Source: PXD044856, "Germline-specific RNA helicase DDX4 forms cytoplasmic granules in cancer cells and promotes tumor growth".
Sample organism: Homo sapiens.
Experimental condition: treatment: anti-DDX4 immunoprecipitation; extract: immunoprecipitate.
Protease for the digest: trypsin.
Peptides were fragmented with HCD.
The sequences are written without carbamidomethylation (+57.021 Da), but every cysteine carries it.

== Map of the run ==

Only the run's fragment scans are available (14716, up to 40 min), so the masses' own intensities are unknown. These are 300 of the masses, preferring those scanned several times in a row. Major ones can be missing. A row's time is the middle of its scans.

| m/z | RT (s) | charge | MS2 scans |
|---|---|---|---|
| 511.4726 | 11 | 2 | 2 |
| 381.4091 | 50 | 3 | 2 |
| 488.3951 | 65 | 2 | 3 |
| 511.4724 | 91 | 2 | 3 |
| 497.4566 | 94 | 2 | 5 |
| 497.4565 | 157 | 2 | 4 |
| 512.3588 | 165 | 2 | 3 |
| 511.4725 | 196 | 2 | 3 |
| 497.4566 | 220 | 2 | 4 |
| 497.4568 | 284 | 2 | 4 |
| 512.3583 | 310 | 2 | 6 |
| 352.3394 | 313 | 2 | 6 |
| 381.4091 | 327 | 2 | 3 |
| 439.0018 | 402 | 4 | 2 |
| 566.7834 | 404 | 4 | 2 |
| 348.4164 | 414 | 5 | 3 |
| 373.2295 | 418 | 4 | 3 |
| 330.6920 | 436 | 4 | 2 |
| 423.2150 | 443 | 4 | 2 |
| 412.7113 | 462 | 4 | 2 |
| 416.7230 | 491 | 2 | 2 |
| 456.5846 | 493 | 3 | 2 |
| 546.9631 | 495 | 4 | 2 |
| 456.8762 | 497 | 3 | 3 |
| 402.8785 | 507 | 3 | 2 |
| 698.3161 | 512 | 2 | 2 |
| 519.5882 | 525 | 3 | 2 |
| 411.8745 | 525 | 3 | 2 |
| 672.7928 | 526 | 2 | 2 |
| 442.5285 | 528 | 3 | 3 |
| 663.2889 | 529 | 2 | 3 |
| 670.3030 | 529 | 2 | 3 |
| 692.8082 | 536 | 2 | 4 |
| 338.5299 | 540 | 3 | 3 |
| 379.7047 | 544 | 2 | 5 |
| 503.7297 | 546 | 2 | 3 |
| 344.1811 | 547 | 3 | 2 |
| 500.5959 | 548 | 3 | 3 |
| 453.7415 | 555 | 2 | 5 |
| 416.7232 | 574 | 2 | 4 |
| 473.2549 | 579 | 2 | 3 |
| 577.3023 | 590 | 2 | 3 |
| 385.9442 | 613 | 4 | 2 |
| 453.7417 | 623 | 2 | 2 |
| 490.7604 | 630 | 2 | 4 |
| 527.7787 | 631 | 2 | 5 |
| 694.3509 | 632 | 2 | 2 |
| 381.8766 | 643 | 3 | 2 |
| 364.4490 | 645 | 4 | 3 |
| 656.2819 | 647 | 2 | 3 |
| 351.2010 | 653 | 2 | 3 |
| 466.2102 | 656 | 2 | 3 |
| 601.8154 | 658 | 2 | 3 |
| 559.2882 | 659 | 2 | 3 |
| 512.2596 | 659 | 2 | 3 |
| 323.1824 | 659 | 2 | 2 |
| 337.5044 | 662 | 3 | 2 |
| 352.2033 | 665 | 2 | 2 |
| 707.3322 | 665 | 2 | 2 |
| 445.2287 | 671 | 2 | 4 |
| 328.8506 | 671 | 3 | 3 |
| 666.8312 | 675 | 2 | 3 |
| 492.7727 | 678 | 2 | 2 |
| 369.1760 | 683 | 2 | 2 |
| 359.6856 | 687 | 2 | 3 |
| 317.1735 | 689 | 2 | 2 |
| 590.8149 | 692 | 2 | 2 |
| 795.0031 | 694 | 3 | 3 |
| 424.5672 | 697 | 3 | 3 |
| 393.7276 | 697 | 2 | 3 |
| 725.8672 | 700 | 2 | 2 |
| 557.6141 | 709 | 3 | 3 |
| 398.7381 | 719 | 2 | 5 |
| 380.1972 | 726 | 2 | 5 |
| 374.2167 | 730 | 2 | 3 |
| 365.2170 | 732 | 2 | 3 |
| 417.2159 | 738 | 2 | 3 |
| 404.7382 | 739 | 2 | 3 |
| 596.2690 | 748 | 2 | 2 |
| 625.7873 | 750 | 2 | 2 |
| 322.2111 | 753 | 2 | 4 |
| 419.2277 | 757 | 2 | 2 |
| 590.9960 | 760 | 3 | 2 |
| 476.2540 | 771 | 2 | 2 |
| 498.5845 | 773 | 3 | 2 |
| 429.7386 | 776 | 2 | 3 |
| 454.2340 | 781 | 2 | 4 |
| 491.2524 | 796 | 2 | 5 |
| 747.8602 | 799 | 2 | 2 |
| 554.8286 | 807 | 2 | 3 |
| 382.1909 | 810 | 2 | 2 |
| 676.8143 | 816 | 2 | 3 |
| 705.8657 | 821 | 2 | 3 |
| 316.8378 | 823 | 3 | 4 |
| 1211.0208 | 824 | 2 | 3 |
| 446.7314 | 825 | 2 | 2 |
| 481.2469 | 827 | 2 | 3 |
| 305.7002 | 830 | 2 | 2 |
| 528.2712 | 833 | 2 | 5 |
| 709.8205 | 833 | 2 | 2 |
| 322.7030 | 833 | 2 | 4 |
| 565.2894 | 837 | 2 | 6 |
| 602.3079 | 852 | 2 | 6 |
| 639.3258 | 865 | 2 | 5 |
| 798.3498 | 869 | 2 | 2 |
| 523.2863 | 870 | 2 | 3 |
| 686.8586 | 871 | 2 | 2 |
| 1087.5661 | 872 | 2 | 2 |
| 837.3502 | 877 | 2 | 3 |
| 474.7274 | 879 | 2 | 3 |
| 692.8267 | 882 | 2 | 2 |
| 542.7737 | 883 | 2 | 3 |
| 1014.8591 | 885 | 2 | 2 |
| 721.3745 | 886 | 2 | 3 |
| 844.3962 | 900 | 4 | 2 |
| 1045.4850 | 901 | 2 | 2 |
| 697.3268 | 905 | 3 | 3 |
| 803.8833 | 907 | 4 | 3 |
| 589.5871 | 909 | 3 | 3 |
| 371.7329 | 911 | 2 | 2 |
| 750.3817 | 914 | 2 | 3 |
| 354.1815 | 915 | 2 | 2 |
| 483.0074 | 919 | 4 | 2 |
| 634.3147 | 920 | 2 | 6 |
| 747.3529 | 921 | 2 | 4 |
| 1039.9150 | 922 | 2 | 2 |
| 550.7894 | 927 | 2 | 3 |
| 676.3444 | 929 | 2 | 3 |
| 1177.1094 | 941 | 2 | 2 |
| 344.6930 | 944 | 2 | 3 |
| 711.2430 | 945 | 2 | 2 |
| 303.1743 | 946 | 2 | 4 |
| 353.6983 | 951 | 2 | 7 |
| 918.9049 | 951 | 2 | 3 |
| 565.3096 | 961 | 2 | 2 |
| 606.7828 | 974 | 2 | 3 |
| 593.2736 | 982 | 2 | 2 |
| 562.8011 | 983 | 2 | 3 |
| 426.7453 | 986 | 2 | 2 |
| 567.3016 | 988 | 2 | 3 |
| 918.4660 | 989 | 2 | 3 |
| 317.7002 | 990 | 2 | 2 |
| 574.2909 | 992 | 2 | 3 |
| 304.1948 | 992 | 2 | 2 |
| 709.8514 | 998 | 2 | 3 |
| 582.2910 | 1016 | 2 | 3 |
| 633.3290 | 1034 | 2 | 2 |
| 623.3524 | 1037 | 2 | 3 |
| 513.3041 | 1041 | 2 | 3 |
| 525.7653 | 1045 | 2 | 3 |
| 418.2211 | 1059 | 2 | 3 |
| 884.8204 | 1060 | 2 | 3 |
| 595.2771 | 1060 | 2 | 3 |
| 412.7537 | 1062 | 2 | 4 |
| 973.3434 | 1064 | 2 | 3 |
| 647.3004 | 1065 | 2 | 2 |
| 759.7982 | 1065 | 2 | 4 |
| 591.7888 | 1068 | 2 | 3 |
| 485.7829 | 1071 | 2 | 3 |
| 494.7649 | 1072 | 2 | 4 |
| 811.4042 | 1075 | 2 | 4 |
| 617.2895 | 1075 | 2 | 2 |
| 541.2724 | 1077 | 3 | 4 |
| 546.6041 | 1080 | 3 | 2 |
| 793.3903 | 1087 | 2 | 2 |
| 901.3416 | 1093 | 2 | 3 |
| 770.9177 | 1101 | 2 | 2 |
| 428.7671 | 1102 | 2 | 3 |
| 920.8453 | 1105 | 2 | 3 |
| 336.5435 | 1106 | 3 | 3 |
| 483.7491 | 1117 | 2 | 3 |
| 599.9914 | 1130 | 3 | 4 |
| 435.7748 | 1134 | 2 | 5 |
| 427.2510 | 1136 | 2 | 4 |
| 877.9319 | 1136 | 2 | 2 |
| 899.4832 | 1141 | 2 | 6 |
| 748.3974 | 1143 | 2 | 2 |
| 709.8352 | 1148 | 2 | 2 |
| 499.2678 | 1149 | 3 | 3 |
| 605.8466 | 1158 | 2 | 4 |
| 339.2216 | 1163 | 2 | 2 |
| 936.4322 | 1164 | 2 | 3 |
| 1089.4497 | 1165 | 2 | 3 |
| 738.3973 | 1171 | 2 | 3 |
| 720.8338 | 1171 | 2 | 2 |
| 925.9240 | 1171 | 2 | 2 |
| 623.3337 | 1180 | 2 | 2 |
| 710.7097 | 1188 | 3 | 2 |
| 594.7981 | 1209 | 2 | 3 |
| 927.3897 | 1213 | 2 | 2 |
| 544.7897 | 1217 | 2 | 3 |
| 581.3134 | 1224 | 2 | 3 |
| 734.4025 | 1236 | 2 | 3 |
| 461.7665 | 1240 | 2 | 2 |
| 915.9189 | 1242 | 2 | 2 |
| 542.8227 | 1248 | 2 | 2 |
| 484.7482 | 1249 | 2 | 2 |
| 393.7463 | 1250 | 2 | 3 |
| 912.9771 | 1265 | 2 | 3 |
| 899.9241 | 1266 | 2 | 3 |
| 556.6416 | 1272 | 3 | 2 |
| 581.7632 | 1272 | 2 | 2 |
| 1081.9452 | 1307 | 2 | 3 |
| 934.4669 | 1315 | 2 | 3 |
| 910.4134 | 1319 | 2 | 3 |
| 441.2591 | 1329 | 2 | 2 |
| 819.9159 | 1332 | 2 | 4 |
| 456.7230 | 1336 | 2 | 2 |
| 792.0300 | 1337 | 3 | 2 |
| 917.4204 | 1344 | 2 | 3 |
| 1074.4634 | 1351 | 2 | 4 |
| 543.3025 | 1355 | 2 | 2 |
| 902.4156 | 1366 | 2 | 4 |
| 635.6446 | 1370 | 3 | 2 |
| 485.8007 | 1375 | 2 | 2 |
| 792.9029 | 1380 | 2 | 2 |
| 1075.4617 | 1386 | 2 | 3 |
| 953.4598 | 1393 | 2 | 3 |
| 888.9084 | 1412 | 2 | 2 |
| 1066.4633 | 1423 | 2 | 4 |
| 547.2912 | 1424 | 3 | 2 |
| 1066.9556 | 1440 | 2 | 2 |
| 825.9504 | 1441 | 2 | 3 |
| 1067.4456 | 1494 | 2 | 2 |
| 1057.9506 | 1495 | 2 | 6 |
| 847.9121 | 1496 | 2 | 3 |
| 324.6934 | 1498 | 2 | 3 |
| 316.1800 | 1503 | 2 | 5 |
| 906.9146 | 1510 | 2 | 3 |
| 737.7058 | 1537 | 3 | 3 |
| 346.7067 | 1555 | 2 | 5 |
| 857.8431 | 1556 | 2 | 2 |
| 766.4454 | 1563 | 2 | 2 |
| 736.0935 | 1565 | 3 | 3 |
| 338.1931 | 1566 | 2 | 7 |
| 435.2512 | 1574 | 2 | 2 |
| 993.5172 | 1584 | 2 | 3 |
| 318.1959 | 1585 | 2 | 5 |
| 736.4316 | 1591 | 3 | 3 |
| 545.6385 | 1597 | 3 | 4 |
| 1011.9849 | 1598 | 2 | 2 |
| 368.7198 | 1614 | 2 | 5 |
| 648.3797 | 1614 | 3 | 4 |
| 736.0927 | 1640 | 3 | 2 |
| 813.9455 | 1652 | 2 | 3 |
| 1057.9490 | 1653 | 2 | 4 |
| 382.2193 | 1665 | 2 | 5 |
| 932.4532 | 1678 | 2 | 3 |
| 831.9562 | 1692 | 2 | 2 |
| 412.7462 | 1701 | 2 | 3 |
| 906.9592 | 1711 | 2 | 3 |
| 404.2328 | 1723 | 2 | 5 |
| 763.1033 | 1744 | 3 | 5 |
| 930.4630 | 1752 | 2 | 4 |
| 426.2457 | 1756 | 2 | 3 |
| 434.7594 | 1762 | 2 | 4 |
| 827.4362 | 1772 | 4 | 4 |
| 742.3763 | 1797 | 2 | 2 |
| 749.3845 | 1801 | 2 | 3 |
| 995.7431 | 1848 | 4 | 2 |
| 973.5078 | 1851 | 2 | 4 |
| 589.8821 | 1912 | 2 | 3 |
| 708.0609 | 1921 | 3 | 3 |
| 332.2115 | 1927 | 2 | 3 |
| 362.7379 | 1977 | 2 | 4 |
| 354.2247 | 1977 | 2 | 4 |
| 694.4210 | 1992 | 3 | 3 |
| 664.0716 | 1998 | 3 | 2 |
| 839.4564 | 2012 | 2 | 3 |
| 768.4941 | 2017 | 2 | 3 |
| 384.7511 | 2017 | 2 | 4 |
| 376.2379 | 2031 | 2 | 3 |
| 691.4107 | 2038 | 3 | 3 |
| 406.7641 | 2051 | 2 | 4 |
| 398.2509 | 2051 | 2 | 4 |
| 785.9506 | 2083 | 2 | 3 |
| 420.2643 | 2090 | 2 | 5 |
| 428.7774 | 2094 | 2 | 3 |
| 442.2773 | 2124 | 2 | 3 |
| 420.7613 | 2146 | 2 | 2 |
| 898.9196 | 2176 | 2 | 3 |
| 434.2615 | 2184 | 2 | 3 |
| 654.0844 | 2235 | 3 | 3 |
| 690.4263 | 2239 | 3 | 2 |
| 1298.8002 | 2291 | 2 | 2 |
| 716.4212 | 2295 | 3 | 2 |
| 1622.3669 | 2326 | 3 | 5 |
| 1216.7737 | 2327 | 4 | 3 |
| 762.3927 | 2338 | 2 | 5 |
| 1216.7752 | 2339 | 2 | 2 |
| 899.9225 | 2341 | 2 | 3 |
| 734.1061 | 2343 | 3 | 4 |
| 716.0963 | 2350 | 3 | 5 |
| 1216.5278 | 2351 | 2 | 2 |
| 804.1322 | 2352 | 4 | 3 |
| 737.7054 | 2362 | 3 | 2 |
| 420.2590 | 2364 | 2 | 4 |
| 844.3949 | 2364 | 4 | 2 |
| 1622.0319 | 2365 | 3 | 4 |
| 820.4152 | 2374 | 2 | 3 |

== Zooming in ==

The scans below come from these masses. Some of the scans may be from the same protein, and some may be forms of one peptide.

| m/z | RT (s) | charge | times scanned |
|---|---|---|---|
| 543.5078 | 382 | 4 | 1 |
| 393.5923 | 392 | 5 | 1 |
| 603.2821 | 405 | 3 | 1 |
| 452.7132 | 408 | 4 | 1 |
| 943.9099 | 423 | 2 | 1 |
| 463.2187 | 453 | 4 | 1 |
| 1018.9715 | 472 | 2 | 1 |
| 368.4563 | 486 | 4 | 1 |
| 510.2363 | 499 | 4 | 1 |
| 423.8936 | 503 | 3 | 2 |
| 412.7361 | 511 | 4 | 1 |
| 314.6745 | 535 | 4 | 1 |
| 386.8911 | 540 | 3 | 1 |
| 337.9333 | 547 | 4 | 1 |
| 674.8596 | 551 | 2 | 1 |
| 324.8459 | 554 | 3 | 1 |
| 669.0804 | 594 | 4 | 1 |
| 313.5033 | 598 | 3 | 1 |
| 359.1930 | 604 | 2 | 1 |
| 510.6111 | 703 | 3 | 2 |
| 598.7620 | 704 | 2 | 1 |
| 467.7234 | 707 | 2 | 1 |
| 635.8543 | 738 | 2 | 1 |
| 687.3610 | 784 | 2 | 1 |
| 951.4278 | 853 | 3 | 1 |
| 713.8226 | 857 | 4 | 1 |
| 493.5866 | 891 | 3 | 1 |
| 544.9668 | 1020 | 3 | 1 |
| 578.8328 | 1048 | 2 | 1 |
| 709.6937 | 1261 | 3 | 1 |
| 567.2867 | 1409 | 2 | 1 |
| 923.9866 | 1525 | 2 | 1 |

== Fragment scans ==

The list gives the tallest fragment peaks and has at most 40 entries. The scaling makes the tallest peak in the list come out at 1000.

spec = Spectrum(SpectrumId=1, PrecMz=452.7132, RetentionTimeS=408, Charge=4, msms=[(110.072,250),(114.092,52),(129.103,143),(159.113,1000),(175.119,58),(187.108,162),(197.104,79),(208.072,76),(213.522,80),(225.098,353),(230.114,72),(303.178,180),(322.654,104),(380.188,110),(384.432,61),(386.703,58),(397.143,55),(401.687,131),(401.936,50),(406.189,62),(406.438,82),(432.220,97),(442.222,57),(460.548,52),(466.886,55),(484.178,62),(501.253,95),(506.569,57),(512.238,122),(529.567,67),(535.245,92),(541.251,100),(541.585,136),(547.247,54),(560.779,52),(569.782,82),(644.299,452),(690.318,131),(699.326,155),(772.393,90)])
Assignments: y1 175.12, y2 303.18, y3 432.22, y4 547.25, y5 644.30, y5²⁺ 322.65, y6 772.39, y6²⁺ 386.70, y8²⁺ 501.25, y9²⁺ 569.78, y9³⁺ 380.19, y12²⁺ 699.33, y13³⁺ 512.24, y13⁴⁺ 384.43, y14³⁺ 541.25, y14⁴⁺ 406.19, b2 187.11, y7-NH3²⁺ 442.22, y9-H2O²⁺ 560.78, y12-H2O²⁺ 690.32, a2 159.11, internal SH-CO 197.10, internal SH 225.10, internal TQ 230.11, internal HGSN[Deamidated] 397.14, imm H 110.07, y14⁴⁺ M+1 406.44, y14³⁺ M+1 541.59
Candidates:
- SVSHGSN[Deamidated]HTQKPDEQR (0.95)
Protein: Protein PRRC2C (PRRC2C, Q9Y520)

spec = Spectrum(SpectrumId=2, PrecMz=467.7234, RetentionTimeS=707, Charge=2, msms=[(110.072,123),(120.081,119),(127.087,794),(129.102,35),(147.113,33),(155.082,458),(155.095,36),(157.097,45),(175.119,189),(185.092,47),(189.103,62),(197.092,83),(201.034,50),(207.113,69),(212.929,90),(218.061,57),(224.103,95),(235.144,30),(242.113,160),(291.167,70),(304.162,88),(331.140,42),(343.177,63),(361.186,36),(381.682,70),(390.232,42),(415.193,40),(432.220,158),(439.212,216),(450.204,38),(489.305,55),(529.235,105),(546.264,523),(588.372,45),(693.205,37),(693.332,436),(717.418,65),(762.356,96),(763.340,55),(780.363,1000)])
Assignments: y1 175.12, y2 304.16, y3 432.22, y4 546.26, y5 693.33, y6 780.36, y7²⁺ 439.21, b2 155.08, b3 242.11, y3-NH3 415.19, y4-NH3 529.24, y6-H2O 762.36, y6-NH3 763.34, y6-H2O²⁺ 381.68, b3-H2O 224.10, a2 127.09, internal PS-CO 157.10, internal PS 185.09, imm F 120.08
Candidates:
- GPSFNQER (0.99)
Protein: Protein PRRC2C (PRRC2C, Q9Y520)

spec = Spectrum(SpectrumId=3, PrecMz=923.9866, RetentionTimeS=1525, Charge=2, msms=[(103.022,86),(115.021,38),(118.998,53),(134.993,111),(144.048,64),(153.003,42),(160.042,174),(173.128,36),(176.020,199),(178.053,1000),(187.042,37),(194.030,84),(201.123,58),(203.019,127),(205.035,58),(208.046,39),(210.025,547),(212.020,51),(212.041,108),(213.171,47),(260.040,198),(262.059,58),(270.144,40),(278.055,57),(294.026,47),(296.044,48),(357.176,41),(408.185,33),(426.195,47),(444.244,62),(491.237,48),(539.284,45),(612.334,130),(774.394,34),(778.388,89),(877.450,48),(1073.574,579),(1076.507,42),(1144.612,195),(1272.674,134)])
Assignments: y4 491.24, y7 778.39, y8 877.45, y10 1073.57, y11 1144.61, y12 1272.67, b2 201.12, b8 774.39, b3-H2O 270.14, b4-H2O 357.18, a2 173.13
Candidates:
- SLSSSLQAPVVSTVGMQR (0.90)
Protein: Keratin, type I cytoskeletal 20 (KRT20, P35900) (or a close relative)

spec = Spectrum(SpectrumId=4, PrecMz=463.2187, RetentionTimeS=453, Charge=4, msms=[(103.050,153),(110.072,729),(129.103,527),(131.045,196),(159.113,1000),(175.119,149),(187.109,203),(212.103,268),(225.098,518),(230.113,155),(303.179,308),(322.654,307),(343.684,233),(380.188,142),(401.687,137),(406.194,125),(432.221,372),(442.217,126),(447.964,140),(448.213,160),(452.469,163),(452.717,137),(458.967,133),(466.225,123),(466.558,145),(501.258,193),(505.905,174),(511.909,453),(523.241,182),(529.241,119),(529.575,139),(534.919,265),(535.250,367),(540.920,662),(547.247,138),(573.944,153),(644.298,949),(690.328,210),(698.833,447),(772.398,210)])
Against scan 1, the neutral mass is about 42.02 Da heavier. The peaks in common include scan 1's y2, y3, y4, y5, y5²⁺, y6, y8²⁺ and y9³⁺.
Assignments: y1 175.12, y2 303.18, y3 432.22, y4 547.25, y5 644.30, y5²⁺ 322.65, y6 772.40, y8²⁺ 501.26, y9³⁺ 380.19, y12²⁺ 698.83, y12³⁺ 466.23, y13³⁺ 511.91, y14³⁺ 540.92, y15³⁺ 573.94, b1 131.05, b2 230.11, y4-H2O 529.24, y7-NH3²⁺ 442.22, y12-NH3²⁺ 690.33, b2-H2O 212.10, a1 103.05, p-NH3⁴⁺ 458.97, internal VS-CO 159.11, internal VS 187.11, internal SH 225.10, imm H 110.07, y12³⁺ M+1 466.56
Candidates:
- [Carbamyl]-SVSHGSNHTQKPDEQR (0.85)
Protein: Protein PRRC2C (PRRC2C, Q9Y520)

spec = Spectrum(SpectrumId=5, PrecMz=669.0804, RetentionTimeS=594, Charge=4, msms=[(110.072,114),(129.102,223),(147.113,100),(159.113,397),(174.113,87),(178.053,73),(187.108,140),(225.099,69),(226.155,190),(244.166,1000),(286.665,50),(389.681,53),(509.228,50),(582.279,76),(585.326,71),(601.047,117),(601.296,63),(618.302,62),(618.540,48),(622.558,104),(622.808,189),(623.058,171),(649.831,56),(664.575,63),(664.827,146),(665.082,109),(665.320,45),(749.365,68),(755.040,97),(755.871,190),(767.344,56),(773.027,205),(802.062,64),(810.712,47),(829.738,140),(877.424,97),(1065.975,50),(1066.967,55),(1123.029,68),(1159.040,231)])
Compared with scan 1, this peptide measures about 865.47 Da heavier. Recurring here: that scan's b2. Shifted by that mass, divided by the ion's charge: scan 1's y14³⁺ to 829.74 (y23³⁺ here), y14⁴⁺ to 622.56 (y23⁴⁺ here).
Assignments: y1 147.11, y2 244.17, y11²⁺ 585.33, y12²⁺ 649.83, y14²⁺ 755.87, y21³⁺ 755.04, y23³⁺ 829.74, y23⁴⁺ 622.56, b2 187.11, b11²⁺ 582.28, b22²⁺ 1159.04, b22³⁺ 773.03, b23³⁺ 810.71, y1-H2O 129.10, y2-H2O 226.16, y21-H2O²⁺ 1123.03, b10-H2O²⁺ 509.23, a2 159.11, p-H2O⁴⁺ 664.58, p-NH3⁴⁺ 664.83, internal SH 225.10, imm H 110.07, y23⁴⁺ M+1 622.81, y23⁴⁺ M+2 623.06, p-NH3⁴⁺ M+1 665.08
Candidates:
- SVSHGSNHTQKPDEQRSEPSAGIPK (0.90)
Protein: Protein PRRC2C (PRRC2C, Q9Y520)

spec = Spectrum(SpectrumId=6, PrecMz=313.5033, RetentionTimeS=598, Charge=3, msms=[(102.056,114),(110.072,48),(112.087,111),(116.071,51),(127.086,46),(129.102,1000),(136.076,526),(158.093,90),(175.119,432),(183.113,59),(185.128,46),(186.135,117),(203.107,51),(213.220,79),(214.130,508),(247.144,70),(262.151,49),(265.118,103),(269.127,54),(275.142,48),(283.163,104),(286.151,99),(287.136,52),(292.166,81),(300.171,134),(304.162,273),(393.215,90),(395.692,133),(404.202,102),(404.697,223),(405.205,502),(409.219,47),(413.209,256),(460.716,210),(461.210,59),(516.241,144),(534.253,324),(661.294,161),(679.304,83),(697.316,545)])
Assignments: y1 175.12, y2 304.16, y3²⁺ 203.11, y4 534.25, y5 697.32, y6²⁺ 413.21, y1-NH3 158.09, y2-H2O 286.15, y2-NH3 287.14, y4-H2O 516.24, y5-H2O 679.30, y6-H2O²⁺ 404.20, y6-NH3²⁺ 404.70, internal KY 292.17, imm E 102.06, imm R-NH3 112.09, imm Y 136.08
Candidates:
- LKYETER (0.99)
Protein: Keratin, type I cytoskeletal 20 (KRT20, P35900) (or a close relative)

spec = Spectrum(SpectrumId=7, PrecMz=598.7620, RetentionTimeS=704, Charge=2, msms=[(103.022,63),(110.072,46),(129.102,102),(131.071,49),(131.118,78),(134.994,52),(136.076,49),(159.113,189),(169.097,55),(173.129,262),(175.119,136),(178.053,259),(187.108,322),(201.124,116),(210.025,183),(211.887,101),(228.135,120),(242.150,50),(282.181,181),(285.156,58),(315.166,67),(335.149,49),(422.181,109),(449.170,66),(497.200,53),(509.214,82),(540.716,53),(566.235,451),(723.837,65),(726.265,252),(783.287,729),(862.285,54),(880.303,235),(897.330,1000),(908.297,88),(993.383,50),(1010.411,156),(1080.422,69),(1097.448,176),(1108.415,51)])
Assignments: y1 175.12, y2 335.15, y3 422.18, y4 509.21, y5 566.24, y6 726.27, y7 783.29, y8 897.33, y8²⁺ 449.17, y9 1010.41, y10 1097.45, b2 187.11, y8-NH3 880.30, y9-NH3 993.38, y9-NH3²⁺ 497.20, y10-NH3 1080.42, y10-NH3²⁺ 540.72, b2-H2O 169.10, b3-H2O 282.18, a2 159.11, internal SI-CO 173.13, internal SI 201.12, internal IN 228.14, internal ING 285.16, internal SIN 315.17
Candidates:
- VSINGCGSSCR (0.99)
Protein: Keratin, type II cytoskeletal 75 (KRT75, O95678) (or a close relative), a common contaminant

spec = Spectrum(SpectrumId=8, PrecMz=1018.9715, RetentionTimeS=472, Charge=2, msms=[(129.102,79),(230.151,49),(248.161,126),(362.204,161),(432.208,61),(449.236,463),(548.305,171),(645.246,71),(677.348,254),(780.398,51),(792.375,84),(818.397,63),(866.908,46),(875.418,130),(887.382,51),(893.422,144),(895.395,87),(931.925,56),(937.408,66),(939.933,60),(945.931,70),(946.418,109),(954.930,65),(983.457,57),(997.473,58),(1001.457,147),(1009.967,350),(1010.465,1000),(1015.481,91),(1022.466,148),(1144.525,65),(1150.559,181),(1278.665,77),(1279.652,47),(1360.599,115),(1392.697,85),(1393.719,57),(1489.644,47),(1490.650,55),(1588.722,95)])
Assignments: y2 248.16, y3 362.20, y4 449.24, y5 548.31, y6 677.35, y7 792.38, y8 893.42, y9 1022.47, y10 1150.56, y11 1278.67, y12 1392.70, y14²⁺ 818.40, y15²⁺ 875.42, y16²⁺ 939.93, y17²⁺ 983.46, b6 645.25, b8 887.38, b9 1015.48, b10 1144.53, b12 1360.60, b13 1489.64, b14 1588.72, b16²⁺ 895.40, y1-H2O 129.10, y2-H2O 230.15, y4-NH3 432.21, y15-NH3²⁺ 866.91, b9-H2O 997.47, b17-NH3²⁺ 937.41, p-H2O²⁺ 1009.97, p-NH3²⁺ 1010.47, b13 M+1 1490.65
Candidates:
- ASENNENKKETDEVSNTK (0.99)
Protein: Protein PRRC2C (PRRC2C, Q9Y520)

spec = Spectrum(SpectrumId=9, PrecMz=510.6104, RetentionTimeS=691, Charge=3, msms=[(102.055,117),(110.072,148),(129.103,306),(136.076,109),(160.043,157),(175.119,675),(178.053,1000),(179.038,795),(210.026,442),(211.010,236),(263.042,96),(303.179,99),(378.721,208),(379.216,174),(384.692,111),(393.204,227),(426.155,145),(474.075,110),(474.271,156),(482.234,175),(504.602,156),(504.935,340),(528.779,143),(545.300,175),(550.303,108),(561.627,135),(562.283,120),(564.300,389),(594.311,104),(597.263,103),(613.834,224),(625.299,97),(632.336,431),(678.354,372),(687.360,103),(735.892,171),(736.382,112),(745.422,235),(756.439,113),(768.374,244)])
Assignments: y1 175.12, y4 474.27, y5 545.30, y6 632.34, y7 745.42, y12²⁺ 687.36, b6²⁺ 393.20, b9²⁺ 528.78, b10²⁺ 564.30, b11²⁺ 613.83, b12²⁺ 678.35, b6-NH3 768.37, b6-NH3²⁺ 384.69, p-H2O³⁺ 504.60, p-NH3³⁺ 504.94, imm E 102.06
Candidates:
- RRQQSEISAAVER (0.99)
Protein: Protein PRRC2C (PRRC2C, Q9Y520)

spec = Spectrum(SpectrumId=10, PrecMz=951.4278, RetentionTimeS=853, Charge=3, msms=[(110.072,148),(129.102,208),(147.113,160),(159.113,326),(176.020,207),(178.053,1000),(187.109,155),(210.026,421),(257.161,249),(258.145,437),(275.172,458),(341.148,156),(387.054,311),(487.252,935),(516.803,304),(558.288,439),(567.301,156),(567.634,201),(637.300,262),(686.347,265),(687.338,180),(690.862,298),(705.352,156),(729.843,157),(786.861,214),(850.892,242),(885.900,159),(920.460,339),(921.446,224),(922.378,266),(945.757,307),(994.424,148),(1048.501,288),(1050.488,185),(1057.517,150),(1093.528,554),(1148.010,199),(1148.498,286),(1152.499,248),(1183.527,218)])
Assignments: y1 147.11, y2 275.17, y4 487.25, y5 558.29, y6 687.34, y8 994.42, y10 1152.50, b2 187.11, b6 686.35, b8 920.46, b9 1057.52, b11²⁺ 637.30, b13²⁺ 729.84, b14²⁺ 786.86, b15²⁺ 850.89, b21²⁺ 1183.53, y1-H2O 129.10, y2-H2O 257.16, y2-NH3 258.15, b16-NH3²⁺ 885.90, a2 159.11, p-NH3³⁺ 945.76, internal PDQ 341.15, imm H 110.07
Candidates:
- SVEDVRPHHTDANNQSACFEAPDQK (0.99)
Protein: Protein PRRC2C (PRRC2C, Q9Y520)

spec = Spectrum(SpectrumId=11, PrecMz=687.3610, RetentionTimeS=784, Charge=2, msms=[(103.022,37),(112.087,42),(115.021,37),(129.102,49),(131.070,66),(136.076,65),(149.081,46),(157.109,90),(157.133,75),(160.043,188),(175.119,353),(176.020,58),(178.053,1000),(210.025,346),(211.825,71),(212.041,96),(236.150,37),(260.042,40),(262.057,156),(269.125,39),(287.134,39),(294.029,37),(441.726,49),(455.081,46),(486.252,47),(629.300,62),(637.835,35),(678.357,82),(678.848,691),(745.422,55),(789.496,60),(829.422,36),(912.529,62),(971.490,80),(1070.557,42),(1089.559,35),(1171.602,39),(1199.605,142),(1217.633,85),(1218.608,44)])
Compared with scan 9, this peptide measures about 156.10 Da lighter. Recurring here: that scan's y1 and y7. Shifted by that mass, divided by the ion's charge: scan 9's b10²⁺ to 486.25 (b9²⁺ here).
Assignments: y1 175.12, y7 745.42, y10 1089.56, y11 1217.63, b5 629.30, b7 829.42, b9 971.49, b9²⁺ 486.25, b10 1070.56, b11 1199.61, y1-H2O 157.11, y2-NH3 287.13, b8-H2O²⁺ 441.73, a11 1171.60, p-H2O²⁺ 678.36, p-NH3²⁺ 678.85, imm R-NH3 112.09
Candidates:
- RQQSEISAAVER (0.99)
Protein: Protein PRRC2C (PRRC2C, Q9Y520)

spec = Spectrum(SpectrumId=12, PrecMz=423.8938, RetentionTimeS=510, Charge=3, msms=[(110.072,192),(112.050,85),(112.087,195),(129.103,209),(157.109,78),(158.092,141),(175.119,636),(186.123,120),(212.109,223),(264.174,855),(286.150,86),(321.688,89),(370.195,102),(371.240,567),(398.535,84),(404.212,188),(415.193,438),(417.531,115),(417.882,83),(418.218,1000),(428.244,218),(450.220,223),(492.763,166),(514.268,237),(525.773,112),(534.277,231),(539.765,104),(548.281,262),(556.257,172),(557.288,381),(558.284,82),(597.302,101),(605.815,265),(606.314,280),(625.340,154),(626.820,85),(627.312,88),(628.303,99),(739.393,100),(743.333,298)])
Assignments: y1 175.12, y3 371.24, y3²⁺ 186.12, y4²⁺ 264.17, y5²⁺ 321.69, y7²⁺ 428.24, y8²⁺ 492.76, y9²⁺ 557.29, b2 286.15, b3 415.19, b4 514.27, b5 628.30, b6 743.33, b7²⁺ 450.22, b9²⁺ 548.28, y1-H2O 157.11, y1-NH3 158.09, y5-NH3 625.34, y6-NH3 739.39, y6-NH3²⁺ 370.20, b9-NH3²⁺ 539.77, p-NH3³⁺ 418.22, imm R-NH3 112.09
Candidates:
- REEVNDRPVR (0.99)
Protein: Protein PRRC2C (PRRC2C, Q9Y520)

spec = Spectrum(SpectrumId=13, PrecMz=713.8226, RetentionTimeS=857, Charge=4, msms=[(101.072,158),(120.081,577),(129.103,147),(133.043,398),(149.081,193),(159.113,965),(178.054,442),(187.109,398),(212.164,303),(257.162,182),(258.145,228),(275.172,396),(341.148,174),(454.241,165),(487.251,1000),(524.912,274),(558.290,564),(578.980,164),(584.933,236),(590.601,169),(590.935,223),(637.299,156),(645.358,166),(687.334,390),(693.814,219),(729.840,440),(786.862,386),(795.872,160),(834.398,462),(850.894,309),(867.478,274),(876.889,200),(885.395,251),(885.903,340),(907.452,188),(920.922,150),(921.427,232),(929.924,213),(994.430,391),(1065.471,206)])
Same neutral mass as scan 10, at another charge and at about the same time. The peaks in common include that scan's b13²⁺, b14²⁺, b15²⁺, y2, y4, y5, y6 and y8.
Assignments: y2 275.17, y4 487.25, y5 558.29, y6 687.33, y7 834.40, y8 994.43, y9 1065.47, b2 187.11, b11²⁺ 637.30, b13²⁺ 729.84, b14²⁺ 786.86, b14³⁺ 524.91, b15²⁺ 850.89, b17²⁺ 929.92, y1-H2O 129.10, y2-H2O 257.16, y2-NH3 258.15, b16-H2O²⁺ 885.40, b16-NH3²⁺ 885.90, b17-H2O²⁺ 920.92, a2 159.11, internal PDQ 341.15, imm Q 101.07, imm F 120.08, imm C(cam) 133.04, b17-H2O²⁺ M+1 921.43
Candidates:
- SVEDVRPHHTDANNQSACFEAPDQK (0.99)
Protein: Protein PRRC2C (PRRC2C, Q9Y520)

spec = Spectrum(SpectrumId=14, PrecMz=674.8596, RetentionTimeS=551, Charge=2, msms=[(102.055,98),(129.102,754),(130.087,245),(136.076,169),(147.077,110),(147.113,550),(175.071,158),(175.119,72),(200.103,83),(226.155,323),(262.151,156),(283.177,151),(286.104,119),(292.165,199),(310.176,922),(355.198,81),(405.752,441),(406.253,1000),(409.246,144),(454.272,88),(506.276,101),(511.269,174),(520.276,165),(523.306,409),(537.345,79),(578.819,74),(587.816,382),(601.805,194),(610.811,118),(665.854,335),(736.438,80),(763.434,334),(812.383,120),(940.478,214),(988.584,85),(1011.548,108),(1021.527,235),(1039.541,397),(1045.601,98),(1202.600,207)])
Assignments: y1 147.11, y2 310.18, y3 409.25, y4 537.35, y6 763.43, y8 988.58, y9 1045.60, y9²⁺ 523.31, b2 175.07, b8 812.38, b9 940.48, b10 1039.54, b10²⁺ 520.28, b11 1202.60, b11²⁺ 601.81, y1-H2O 129.10, y1-NH3 130.09, y2-H2O 292.17, y10-H2O²⁺ 578.82, b3-H2O 286.10, b10-H2O 1021.53, b10-H2O²⁺ 511.27, a2 147.08, a10 1011.55, p-H2O²⁺ 665.85, internal PK 226.16, internal GPK 283.18, internal KPE 355.20, imm E 102.06, imm Y 136.08
Candidates:
- SSEGPKPEKVYK (0.99)
Protein: Protein PRRC2C (PRRC2C, Q9Y520)

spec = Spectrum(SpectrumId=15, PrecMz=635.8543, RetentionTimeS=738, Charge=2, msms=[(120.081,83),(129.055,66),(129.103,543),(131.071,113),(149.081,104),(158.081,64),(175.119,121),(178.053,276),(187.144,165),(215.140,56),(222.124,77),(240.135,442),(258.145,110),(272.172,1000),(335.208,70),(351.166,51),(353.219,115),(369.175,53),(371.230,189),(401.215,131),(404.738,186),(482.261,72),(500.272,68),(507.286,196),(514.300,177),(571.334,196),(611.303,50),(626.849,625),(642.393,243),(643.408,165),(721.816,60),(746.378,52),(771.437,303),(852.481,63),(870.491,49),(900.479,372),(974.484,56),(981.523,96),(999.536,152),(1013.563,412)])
Assignments: y1 175.12, y2 272.17, y3 401.22, y4 514.30, y5 642.39, y6 771.44, y7 900.48, y8 1013.56, y8²⁺ 507.29, y9²⁺ 571.33, b2 258.15, b3 371.23, b4 500.27, b7 870.49, b8 999.54, b2-H2O 240.14, b3-H2O 353.22, b4-H2O 482.26, b5-H2O 611.30, b7-H2O 852.48, b8-H2O 981.52, p-H2O²⁺ 626.85
Candidates:
- EKLEEKIEPR (0.99)
Protein: Protein PRRC2C (PRRC2C, Q9Y520)

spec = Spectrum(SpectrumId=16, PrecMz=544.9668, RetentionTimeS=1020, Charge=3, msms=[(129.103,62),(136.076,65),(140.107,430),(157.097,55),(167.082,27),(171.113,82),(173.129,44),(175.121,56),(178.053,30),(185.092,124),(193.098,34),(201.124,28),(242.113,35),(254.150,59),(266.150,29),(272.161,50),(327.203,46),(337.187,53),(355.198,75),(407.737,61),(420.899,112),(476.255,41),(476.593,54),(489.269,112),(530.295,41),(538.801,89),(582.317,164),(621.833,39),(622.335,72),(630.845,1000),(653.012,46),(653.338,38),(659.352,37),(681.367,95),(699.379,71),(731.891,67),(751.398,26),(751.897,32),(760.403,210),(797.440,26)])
Assignments: y1 175.12, y9²⁺ 407.74, y10²⁺ 489.27, y11²⁺ 538.80, y12²⁺ 582.32, y13²⁺ 630.85, y14²⁺ 681.37, y15²⁺ 731.89, y16²⁺ 760.40, b2 171.11, b3 272.16, y9-NH3 797.44, y11-NH3²⁺ 530.30, y13-H2O²⁺ 621.83, y13-NH3²⁺ 622.34, y16-H2O²⁺ 751.40, y16-NH3²⁺ 751.90, b3-H2O 254.15, b4-H2O 355.20, internal PS-CO 157.10, internal PS-H2O 167.08, internal PS 185.09, imm Y 136.08
Candidates:
- LGTTPSVYGGAGGR[Methyl]GIR (0.75)
Protein: Keratin, type I cytoskeletal 20 (KRT20, P35900) (or a close relative), if the peptide is right

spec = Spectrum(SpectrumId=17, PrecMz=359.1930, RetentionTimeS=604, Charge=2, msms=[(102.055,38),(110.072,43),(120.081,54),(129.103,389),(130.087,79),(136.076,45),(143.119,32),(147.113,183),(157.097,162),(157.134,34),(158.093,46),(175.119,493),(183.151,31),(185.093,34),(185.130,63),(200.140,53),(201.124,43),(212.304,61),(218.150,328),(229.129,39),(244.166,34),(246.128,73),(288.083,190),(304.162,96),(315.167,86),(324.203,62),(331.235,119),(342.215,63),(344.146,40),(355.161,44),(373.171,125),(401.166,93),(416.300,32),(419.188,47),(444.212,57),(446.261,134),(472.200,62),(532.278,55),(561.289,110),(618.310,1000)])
Assignments: y1 147.11, y2 218.15, y3 331.24, y4 446.26, y5 561.29, y6 618.31, b2 157.10, y1-NH3 130.09, y2-H2O 200.14, y2-NH3 201.12, a2 129.10, internal IA-CO 157.13, internal IA 185.13, internal GDD 288.08, internal DDI 344.15, internal GDDI 401.17
Candidates:
- VGDDIAK (0.99)
Protein: Large ribosomal subunit protein uL11 (RPL12, P30050)

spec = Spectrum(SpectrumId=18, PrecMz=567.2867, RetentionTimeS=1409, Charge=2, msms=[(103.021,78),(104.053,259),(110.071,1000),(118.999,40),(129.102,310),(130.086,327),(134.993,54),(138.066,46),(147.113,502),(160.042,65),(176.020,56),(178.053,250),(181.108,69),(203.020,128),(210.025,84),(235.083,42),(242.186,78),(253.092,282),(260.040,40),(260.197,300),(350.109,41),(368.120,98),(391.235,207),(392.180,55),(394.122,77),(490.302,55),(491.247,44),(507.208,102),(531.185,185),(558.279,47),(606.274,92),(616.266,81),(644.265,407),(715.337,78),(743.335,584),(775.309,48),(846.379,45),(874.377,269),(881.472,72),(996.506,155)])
Assignments: y1 147.11, y2 260.20, y3 391.24, y4 490.30, y7 881.47, y8 996.51, b2 253.09, b3 368.12, b4 531.19, b5 644.27, b6 743.34, b7 874.38, y1-H2O 129.10, y1-NH3 130.09, y2-H2O 242.19, b2-H2O 235.08, b3-H2O 350.11, a6 715.34, a7 846.38, p-H2O²⁺ 558.28, internal DYL 392.18, internal DDY 394.12, internal DYLV 491.25, internal DDYL 507.21, imm M 104.05, imm H 110.07
Candidates:
- HDDYLVMLK (0.99)
Protein: RNA transcription, translation and transport factor protein (RTRAF, Q9Y224)

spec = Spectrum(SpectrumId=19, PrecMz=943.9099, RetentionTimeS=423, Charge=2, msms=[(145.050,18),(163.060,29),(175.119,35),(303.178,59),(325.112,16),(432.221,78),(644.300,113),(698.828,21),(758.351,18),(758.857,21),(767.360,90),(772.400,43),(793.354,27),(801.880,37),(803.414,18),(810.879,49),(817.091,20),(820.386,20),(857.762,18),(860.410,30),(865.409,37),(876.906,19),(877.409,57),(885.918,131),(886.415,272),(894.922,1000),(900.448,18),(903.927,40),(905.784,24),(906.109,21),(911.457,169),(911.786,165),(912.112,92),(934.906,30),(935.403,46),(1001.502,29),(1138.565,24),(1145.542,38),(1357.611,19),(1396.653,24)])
Compared with scan 4, the neutral mass is about 36.96 Da heavier. Shared peaks include scan 4's y1, y2, y3, y5, y6 and y12²⁺.
Assignments: y1 175.12, y2 303.18, y3 432.22, y5 644.30, y6 772.40, y7 900.45, y8 1001.50, y9 1138.57, y12 1396.65, y12²⁺ 698.83, y13²⁺ 767.36, y14²⁺ 810.88, y15²⁺ 860.41, y13-H2O²⁺ 758.35, y13-NH3²⁺ 758.86, y14-H2O²⁺ 801.88, b11-H3PO4 1145.54, b13-H3PO4 1357.61, p-H3PO4²⁺ 894.92, p-H2O²⁺ 934.91, p-NH3²⁺ 935.40
Candidates:
- S[Phospho]VSHGSNHTQKPDEQR (0.98)
Protein: Protein PRRC2C (PRRC2C, Q9Y520)

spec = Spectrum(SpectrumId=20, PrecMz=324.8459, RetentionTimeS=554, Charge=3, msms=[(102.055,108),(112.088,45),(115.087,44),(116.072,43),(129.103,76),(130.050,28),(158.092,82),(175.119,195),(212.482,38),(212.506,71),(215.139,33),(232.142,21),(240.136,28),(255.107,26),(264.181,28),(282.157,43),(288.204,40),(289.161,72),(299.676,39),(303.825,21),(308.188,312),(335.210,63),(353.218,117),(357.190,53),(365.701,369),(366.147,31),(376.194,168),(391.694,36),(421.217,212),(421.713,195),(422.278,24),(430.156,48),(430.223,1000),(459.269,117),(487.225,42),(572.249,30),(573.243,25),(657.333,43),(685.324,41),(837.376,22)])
Assignments: y1 175.12, y2 288.20, y4 459.27, y5²⁺ 308.19, y6²⁺ 365.70, y7²⁺ 430.22, b6 685.32, y1-NH3 158.09, y5-NH3²⁺ 299.68, y6-NH3²⁺ 357.19, y7-H2O²⁺ 421.22, y7-NH3²⁺ 421.71, a2 215.14, a6 657.33, imm E 102.06, imm R-NH3 112.09
Candidates:
- IEDRGNLR (0.99)
Protein: RNA transcription, translation and transport factor protein (RTRAF, Q9Y224)

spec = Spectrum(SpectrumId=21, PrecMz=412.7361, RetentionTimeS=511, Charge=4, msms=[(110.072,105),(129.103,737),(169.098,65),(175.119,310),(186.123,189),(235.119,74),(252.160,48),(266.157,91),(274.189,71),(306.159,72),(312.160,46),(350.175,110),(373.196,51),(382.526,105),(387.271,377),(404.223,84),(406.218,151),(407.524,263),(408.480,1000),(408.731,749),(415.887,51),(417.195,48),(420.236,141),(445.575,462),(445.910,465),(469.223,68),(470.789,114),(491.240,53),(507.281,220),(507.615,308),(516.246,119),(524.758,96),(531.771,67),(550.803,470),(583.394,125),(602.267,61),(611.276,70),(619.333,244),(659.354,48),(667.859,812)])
Assignments: y1 175.12, y2 274.19, y3 387.27, y5 583.39, y8²⁺ 470.79, y9²⁺ 550.80, y10²⁺ 619.33, y11²⁺ 667.86, y11³⁺ 445.58, y13³⁺ 507.28, b2 186.12, b2-NH3 169.10, b5-NH3²⁺ 266.16, b9-NH3²⁺ 524.76, p-NH3⁴⁺ 408.48, internal PH 235.12, internal GKPH 420.24, imm H 110.07, p-NH3⁴⁺ M+1 408.73, y11³⁺ M+1 445.91, y13³⁺ M+1 507.62
Candidates:
- KGKPHCSRNPVLVR (0.99)
Protein: Large ribosomal subunit protein eL6 (RPL6, Q02878)

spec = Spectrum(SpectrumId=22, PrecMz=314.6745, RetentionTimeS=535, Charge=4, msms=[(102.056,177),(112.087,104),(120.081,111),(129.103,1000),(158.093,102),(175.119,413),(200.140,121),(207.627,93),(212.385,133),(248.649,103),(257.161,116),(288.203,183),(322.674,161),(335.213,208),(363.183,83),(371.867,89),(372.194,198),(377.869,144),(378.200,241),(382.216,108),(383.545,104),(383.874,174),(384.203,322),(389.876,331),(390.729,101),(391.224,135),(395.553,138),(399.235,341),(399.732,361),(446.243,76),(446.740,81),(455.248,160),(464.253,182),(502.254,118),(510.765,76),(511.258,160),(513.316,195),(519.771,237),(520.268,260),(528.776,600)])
Assignments: y1 175.12, y2 288.20, y4 513.32, y4²⁺ 257.16, y5²⁺ 335.21, y6²⁺ 399.73, y7²⁺ 464.25, y8²⁺ 528.78, y9³⁺ 395.55, b2 200.14, b6²⁺ 372.19, y1-NH3 158.09, y3-NH3 399.24, y4-NH3²⁺ 248.65, y6-H2O²⁺ 390.73, y6-NH3²⁺ 391.22, y7-H2O²⁺ 455.25, y8-H2O²⁺ 519.77, y8-NH3²⁺ 520.27, b6-H2O²⁺ 363.18, imm E 102.06, imm R-NH3 112.09
Candidates:
- AKEEERPQIR (0.99)
Protein: Unconventional myosin-Va (MYO5A, Q9Y4I1)

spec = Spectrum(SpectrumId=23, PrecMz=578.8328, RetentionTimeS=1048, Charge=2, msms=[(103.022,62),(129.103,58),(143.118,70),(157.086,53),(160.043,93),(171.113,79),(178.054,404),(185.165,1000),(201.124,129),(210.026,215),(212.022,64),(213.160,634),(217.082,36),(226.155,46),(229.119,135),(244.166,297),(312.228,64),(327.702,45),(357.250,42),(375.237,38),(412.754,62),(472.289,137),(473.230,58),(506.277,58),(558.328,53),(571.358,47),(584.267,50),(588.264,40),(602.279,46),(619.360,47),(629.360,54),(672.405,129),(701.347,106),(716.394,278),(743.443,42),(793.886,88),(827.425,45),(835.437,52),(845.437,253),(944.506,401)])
Assignments: y2 244.17, y3 357.25, y5 558.33, y6 629.36, y7 716.39, y8 845.44, y9 944.51, b2 213.16, b3 312.23, y1-H2O 129.10, y2-H2O 226.16, y8-H2O 827.43, a2 185.17, internal VE-CO 201.12, internal ES 217.08, internal VE 229.12
Candidates:
- VIVESASNIPK (0.99)
Protein: Myoferlin (MYOF, Q9NZM1)

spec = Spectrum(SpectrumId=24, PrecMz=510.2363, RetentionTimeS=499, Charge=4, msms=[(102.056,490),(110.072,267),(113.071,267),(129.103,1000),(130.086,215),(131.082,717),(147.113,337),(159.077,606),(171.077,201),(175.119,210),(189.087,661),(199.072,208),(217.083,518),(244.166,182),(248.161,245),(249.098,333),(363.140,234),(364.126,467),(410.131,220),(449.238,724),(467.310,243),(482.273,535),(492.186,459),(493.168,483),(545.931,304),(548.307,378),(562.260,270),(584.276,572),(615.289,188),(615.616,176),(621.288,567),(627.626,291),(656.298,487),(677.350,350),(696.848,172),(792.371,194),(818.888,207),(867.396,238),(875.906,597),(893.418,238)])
Against scan 8, the neutral mass is about 0.99 Da heavier. Shared peaks include that scan's y2, y4, y5, y6, y7 and y8. Shifted by that mass, divided by the ion's charge: scan 8's y14²⁺ to 818.89, y15²⁺ to 875.91.
Assignments: y1 147.11, y2 248.16, y4 449.24, y5 548.31, y6 677.35, y7 792.37, y8 893.42, y12²⁺ 696.85, y14²⁺ 818.89, y15²⁺ 875.91, y15³⁺ 584.28, y17³⁺ 656.30, b2 159.08, y1-H2O 129.10, y1-NH3 130.09, y15-NH3²⁺ 867.40, a2 131.08, internal SE-CO 189.09, internal SE-H2O 199.07, internal SE 217.08, imm E 102.06
Candidates:
- ASENN[Deamidated]ENKKETDEVSNTK (0.65)
- ASEN[Deamidated]NENKKETDEVSNTK (0.15)
- ASENNEN[Deamidated]KKETDEVSNTK (0.15)
Protein: Protein PRRC2C (PRRC2C, Q9Y520)

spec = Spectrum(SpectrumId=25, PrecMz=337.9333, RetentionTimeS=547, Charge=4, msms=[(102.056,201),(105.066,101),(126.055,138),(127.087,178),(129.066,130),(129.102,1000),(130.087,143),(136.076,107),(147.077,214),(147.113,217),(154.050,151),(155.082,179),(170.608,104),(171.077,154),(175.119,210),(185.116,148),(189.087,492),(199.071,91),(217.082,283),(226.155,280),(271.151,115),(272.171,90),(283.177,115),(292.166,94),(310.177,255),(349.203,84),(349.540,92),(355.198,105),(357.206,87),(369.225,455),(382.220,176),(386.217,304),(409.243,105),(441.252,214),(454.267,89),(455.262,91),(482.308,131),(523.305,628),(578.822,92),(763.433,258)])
The same neutral mass as scan 14, at another charge and at about the same time. Recurring here: scan 14's y1, y2, y3, y6 and y9²⁺.
Assignments: y1 147.11, y2 310.18, y3 409.24, y6 763.43, y6²⁺ 382.22, y9²⁺ 523.31, y9³⁺ 349.20, y1-H2O 129.10, y1-NH3 130.09, y2-H2O 292.17, y10-H2O²⁺ 578.82, a2 147.08, internal GPK 283.18, internal KPE 355.20, internal PEKV 454.27, imm E 102.06, imm Y 136.08, y9³⁺ M+1 349.54
Candidates:
- SSEGPKPEKVYK (0.90)
Protein: Protein PRRC2C (PRRC2C, Q9Y520)

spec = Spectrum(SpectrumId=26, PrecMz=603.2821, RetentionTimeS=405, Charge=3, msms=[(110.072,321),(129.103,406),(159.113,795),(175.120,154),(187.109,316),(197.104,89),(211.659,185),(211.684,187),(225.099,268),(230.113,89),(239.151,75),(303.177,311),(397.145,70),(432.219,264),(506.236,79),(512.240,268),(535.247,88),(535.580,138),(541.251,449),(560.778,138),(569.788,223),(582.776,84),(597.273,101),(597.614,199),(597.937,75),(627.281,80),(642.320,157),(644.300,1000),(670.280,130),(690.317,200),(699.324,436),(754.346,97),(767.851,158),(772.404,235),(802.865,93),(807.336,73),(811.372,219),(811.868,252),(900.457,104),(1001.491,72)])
Same neutral mass as scan 1, at another charge and at about the same time. Recurring here: that scan's y2, y3, y5, y6, y9²⁺, y12²⁺, y13³⁺ and y14³⁺.
Assignments: y1 175.12, y2 303.18, y3 432.22, y5 644.30, y6 772.40, y7 900.46, y8 1001.49, y9²⁺ 569.79, y12²⁺ 699.32, y13²⁺ 767.85, y13³⁺ 512.24, y14²⁺ 811.37, y14³⁺ 541.25, b2 187.11, b7 670.28, b8 807.34, b11²⁺ 582.78, y5-NH3 627.28, y9-H2O²⁺ 560.78, y12-H2O²⁺ 690.32, y14-NH3²⁺ 802.87, a2 159.11, p-H2O³⁺ 597.27, p-NH3³⁺ 597.61, internal SH-CO 197.10, internal SH 225.10, internal TQ 230.11, internal HGSN[Deamidated] 397.15, imm H 110.07, y14²⁺ M+1 811.87
Candidates:
- SVSHGSN[Deamidated]HTQKPDEQR (0.95)
Protein: Protein PRRC2C (PRRC2C, Q9Y520)

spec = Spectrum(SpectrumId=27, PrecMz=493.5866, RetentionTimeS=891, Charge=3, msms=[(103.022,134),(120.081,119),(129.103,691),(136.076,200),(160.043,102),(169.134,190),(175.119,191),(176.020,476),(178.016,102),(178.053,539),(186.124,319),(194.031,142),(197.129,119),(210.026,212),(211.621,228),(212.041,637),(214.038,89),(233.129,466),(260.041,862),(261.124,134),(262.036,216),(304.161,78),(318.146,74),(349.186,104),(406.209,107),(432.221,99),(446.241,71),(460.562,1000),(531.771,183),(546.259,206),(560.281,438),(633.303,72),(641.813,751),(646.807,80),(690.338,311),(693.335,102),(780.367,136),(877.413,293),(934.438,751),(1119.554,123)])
Against scan 2, the neutral mass is about 544.31 Da heavier. Shared peaks include scan 2's y1, y2, y3, y4, y5 and y6.
Assignments: y1 175.12, y2 304.16, y3 432.22, y4 546.26, y5 693.34, y6 780.37, y7 877.41, y8 934.44, y9²⁺ 531.77, y10 1119.55, y10²⁺ 560.28, y11²⁺ 641.81, y12²⁺ 690.34, y12³⁺ 460.56, b2 197.13, y11-NH3²⁺ 633.30, a2 169.13, internal PYG 318.15, internal YGK 349.19, internal YGKG 406.21, internal PYGK 446.24, imm F 120.08, imm Y 136.08
Candidates:
- VPYGKGPSFNQER (0.99)
Protein: Protein PRRC2C (PRRC2C, Q9Y520)

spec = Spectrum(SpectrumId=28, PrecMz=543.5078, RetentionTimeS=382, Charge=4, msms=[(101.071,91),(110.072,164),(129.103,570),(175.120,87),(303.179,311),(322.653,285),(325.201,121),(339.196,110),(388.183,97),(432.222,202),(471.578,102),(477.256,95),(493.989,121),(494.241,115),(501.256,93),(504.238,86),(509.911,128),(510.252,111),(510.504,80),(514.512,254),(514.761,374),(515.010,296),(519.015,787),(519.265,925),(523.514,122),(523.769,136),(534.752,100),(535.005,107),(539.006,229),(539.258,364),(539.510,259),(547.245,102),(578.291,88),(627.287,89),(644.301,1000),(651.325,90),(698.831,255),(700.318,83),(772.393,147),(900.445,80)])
Relative to scan 19, the neutral mass is about 284.20 Da heavier. Recurring here: that scan's y1, y2, y3, y5, y6, y7 and y12²⁺.
Assignments: y1 175.12, y2 303.18, y3 432.22, y4 547.25, y5 644.30, y5²⁺ 322.65, y6 772.39, y7 900.45, y8²⁺ 501.26, y12²⁺ 698.83, b6²⁺ 388.18, b12²⁺ 700.32, b13³⁺ 509.91, b6-H3PO4²⁺ 339.20, b11-H2O²⁺ 627.29, b12-H3PO4²⁺ 651.33, p-H3PO4⁴⁺ 519.02, p-H2O⁴⁺ 539.01, p-NH3⁴⁺ 539.26, imm Q 101.07, imm H 110.07, p-H3PO4⁴⁺ M+1 519.27, p-NH3⁴⁺ M+1 539.51
Candidates:
- KRS[Phospho]VSHGSNHTQKPDEQR (0.60)
- KRSVS[Phospho]HGSNHTQKPDEQR (0.35)
Protein: Protein PRRC2C (PRRC2C, Q9Y520)

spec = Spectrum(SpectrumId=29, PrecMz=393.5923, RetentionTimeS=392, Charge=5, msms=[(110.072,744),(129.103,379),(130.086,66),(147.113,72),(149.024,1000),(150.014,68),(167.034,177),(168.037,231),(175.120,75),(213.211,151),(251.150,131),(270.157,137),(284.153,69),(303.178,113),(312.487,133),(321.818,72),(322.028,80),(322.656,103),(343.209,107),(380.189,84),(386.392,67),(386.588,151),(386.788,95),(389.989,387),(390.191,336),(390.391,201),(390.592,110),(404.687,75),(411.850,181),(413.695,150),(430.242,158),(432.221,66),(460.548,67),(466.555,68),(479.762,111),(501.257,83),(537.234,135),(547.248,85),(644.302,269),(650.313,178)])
Relative to scan 26, the neutral mass is about 156.10 Da heavier. Recurring here: scan 26's y1, y2, y3 and y5. Shifted by that mass: scan 26's b2 to 343.21 (b3 here).
Assignments: y1 175.12, y2 303.18, y3 432.22, y4 547.25, y5 644.30, y5²⁺ 322.66, y8²⁺ 501.26, y9³⁺ 380.19, y12³⁺ 466.56, b3 343.21, b4 430.24, b5²⁺ 284.15, b8²⁺ 413.70, b9³⁺ 321.82, b8-H2O²⁺ 404.69, p-H2O⁵⁺ 389.99, p-NH3⁵⁺ 390.19, imm H 110.07, p-NH3⁵⁺ M+1 390.39, p-NH3⁵⁺ M+2 390.59
Candidates:
- RSVSHGSN[Deamidated]HTQKPDEQR (0.95)
Protein: Protein PRRC2C (PRRC2C, Q9Y520)

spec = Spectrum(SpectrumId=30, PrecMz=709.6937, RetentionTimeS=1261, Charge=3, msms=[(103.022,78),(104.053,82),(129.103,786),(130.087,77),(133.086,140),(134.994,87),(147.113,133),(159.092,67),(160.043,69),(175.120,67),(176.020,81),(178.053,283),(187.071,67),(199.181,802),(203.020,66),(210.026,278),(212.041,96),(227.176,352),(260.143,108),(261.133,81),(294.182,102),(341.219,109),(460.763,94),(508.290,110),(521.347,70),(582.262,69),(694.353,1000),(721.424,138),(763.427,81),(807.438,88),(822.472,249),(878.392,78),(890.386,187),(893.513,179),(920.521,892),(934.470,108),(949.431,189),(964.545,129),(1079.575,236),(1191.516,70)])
Assignments: y1 147.11, b12²⁺ 582.26, y1-H2O 129.10, y1-NH3 130.09, imm M 104.05
Candidates:
- NGVGGMAKEATM[Oxidation]KGSSSASIVK via the M+1 peak (0.45)
- NGVGGM[Oxidation]AKEATMKGSSSASIVK via the M+1 peak (0.15)
Protein: Desmoglein-2 (DSG2, Q14126), if the peptide is right

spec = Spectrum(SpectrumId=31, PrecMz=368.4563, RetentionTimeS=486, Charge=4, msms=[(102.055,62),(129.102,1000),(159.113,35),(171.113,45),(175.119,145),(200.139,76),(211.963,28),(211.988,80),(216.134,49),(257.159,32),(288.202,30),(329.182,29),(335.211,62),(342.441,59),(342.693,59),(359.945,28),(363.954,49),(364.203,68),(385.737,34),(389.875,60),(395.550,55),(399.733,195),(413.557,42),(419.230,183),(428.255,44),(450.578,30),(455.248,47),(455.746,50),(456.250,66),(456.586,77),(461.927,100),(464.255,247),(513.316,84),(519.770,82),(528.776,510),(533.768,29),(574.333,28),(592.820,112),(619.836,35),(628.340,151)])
Against scan 22, this peptide measures about 215.13 Da heavier. Recurring here: scan 22's y2, y4, y4²⁺, y5²⁺, y6²⁺, y7²⁺, y8²⁺ and y9³⁺.
Assignments: y1 175.12, y2 288.20, y4 513.32, y4²⁺ 257.16, y5²⁺ 335.21, y6²⁺ 399.73, y7²⁺ 464.26, y8²⁺ 528.78, y9²⁺ 592.82, y9³⁺ 395.55, y10²⁺ 628.34, y10³⁺ 419.23, y11³⁺ 461.93, b2 216.13, y7-H2O²⁺ 455.25, y7-NH3²⁺ 455.75, b9-NH3²⁺ 519.77, p-H2O⁴⁺ 363.95, p-NH3⁴⁺ 364.20, internal KA 200.14, internal AKE 329.18, imm E 102.06
Candidates:
- SKAKEEERPQIR (0.99)
Protein: Unconventional myosin-Va (MYO5A, Q9Y4I1)

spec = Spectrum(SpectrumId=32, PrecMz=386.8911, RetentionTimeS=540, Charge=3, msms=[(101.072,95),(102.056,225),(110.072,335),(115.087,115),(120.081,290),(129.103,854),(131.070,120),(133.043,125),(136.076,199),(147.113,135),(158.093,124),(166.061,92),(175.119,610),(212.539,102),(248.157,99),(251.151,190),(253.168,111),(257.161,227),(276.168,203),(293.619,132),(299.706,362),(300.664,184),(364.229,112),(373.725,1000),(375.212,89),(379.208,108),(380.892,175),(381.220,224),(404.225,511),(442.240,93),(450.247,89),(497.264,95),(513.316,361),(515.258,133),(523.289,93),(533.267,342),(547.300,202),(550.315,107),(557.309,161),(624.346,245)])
Assignments: y1 175.12, y2 276.17, y3 404.23, y4 533.27, y8²⁺ 523.29, b4 513.32, b4²⁺ 257.16, y1-NH3 158.09, y4-H2O 515.26, b2-NH3 253.17, b4-H2O²⁺ 248.16, p-H2O³⁺ 380.89, p-NH3³⁺ 381.22, imm Q 101.07, imm E 102.06
Candidates:
- LRKDLEQTR (0.99)
Protein: Unconventional myosin-Va (MYO5A, Q9Y4I1)

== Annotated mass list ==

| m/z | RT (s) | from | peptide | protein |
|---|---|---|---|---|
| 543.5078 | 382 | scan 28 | KRS[Phospho]VSHGSNHTQKPDEQR (site uncertain) | PRRC2C |
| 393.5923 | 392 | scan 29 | RSVSHGSN[Deamidated]HTQKPDEQR | PRRC2C |
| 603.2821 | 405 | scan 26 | SVSHGSN[Deamidated]HTQKPDEQR | PRRC2C |
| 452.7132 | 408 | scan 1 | SVSHGSN[Deamidated]HTQKPDEQR | PRRC2C |
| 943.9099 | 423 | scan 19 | S[Phospho]VSHGSNHTQKPDEQR | PRRC2C |
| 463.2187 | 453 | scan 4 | [Carbamyl]-SVSHGSNHTQKPDEQR | PRRC2C |
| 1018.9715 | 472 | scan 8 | ASENNENKKETDEVSNTK | PRRC2C |
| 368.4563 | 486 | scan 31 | SKAKEEERPQIR | MYO5A |
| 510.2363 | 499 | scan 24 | ASENN[Deamidated]ENKKETDEVSNTK (site uncertain) | PRRC2C |
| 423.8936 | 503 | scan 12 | REEVNDRPVR | PRRC2C |
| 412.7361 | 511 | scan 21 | KGKPHCSRNPVLVR | RPL6 |
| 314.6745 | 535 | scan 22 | AKEEERPQIR | MYO5A |
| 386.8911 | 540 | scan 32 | LRKDLEQTR | MYO5A |
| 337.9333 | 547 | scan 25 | SSEGPKPEKVYK | PRRC2C |
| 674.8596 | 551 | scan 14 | SSEGPKPEKVYK | PRRC2C |
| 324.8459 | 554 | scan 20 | IEDRGNLR | RTRAF |
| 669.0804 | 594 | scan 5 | SVSHGSNHTQKPDEQRSEPSAGIPK | PRRC2C |
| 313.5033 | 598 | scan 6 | LKYETER | KRT20 (or a close relative) |
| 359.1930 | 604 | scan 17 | VGDDIAK | RPL12 |
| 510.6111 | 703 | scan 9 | RRQQSEISAAVER | PRRC2C |
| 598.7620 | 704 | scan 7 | VSINGCGSSCR | KRT75 (or a close relative), a contaminant |
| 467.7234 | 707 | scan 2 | GPSFNQER | PRRC2C |
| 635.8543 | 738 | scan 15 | EKLEEKIEPR | PRRC2C |
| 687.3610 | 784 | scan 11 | RQQSEISAAVER | PRRC2C |
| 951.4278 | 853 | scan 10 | SVEDVRPHHTDANNQSACFEAPDQK | PRRC2C |
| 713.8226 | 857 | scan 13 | SVEDVRPHHTDANNQSACFEAPDQK | PRRC2C |
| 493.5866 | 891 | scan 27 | VPYGKGPSFNQER | PRRC2C |
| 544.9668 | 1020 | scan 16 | LGTTPSVYGGAGGR[Methyl]GIR (uncertain) | KRT20 (or a close relative), if the peptide is right |
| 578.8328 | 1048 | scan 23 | VIVESASNIPK | MYOF |
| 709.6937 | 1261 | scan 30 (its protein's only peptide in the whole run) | NGVGGMAKEATM[Oxidation]KGSSSASIVK via the M+1 peak (only a guess) | DSG2, if the peptide is right (rests on one peptide) |
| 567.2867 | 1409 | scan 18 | HDDYLVMLK | RTRAF |
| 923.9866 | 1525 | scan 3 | SLSSSLQAPVVSTVGMQR | KRT20 (or a close relative) |

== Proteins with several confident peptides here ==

- Scans 1, 2, 4, 5, 8, 9, 10, 11, 12, 13, 14, 15, 19, 24, 25, 26, 27, 28 and 29: 13 peptides of Protein PRRC2C (PRRC2C, Q9Y520). These scans cover residues 357-374, 388-400, 449-461, 594-603, 878-902, 922-948, 975-986 and 1002-1011 of its 2896 residues.
- Scans 3 and 6: 2 peptides of Keratin, type I cytoskeletal 20 (KRT20, P35900). These scans cover residues 11-28 and 157-163 of its 424 residues. Scan 16 may belong here too.
- Scans 18 and 20: 2 peptides of RNA transcription, translation and transport factor protein (RTRAF, Q9Y224). These scans cover residues 42-49 and 146-154 of its 244 residues.
- Scans 22, 31 and 32: 3 peptides of Unconventional myosin-Va (MYO5A, Q9Y4I1). These scans cover residues 995-1003 and 1186-1197 of its 1855 residues.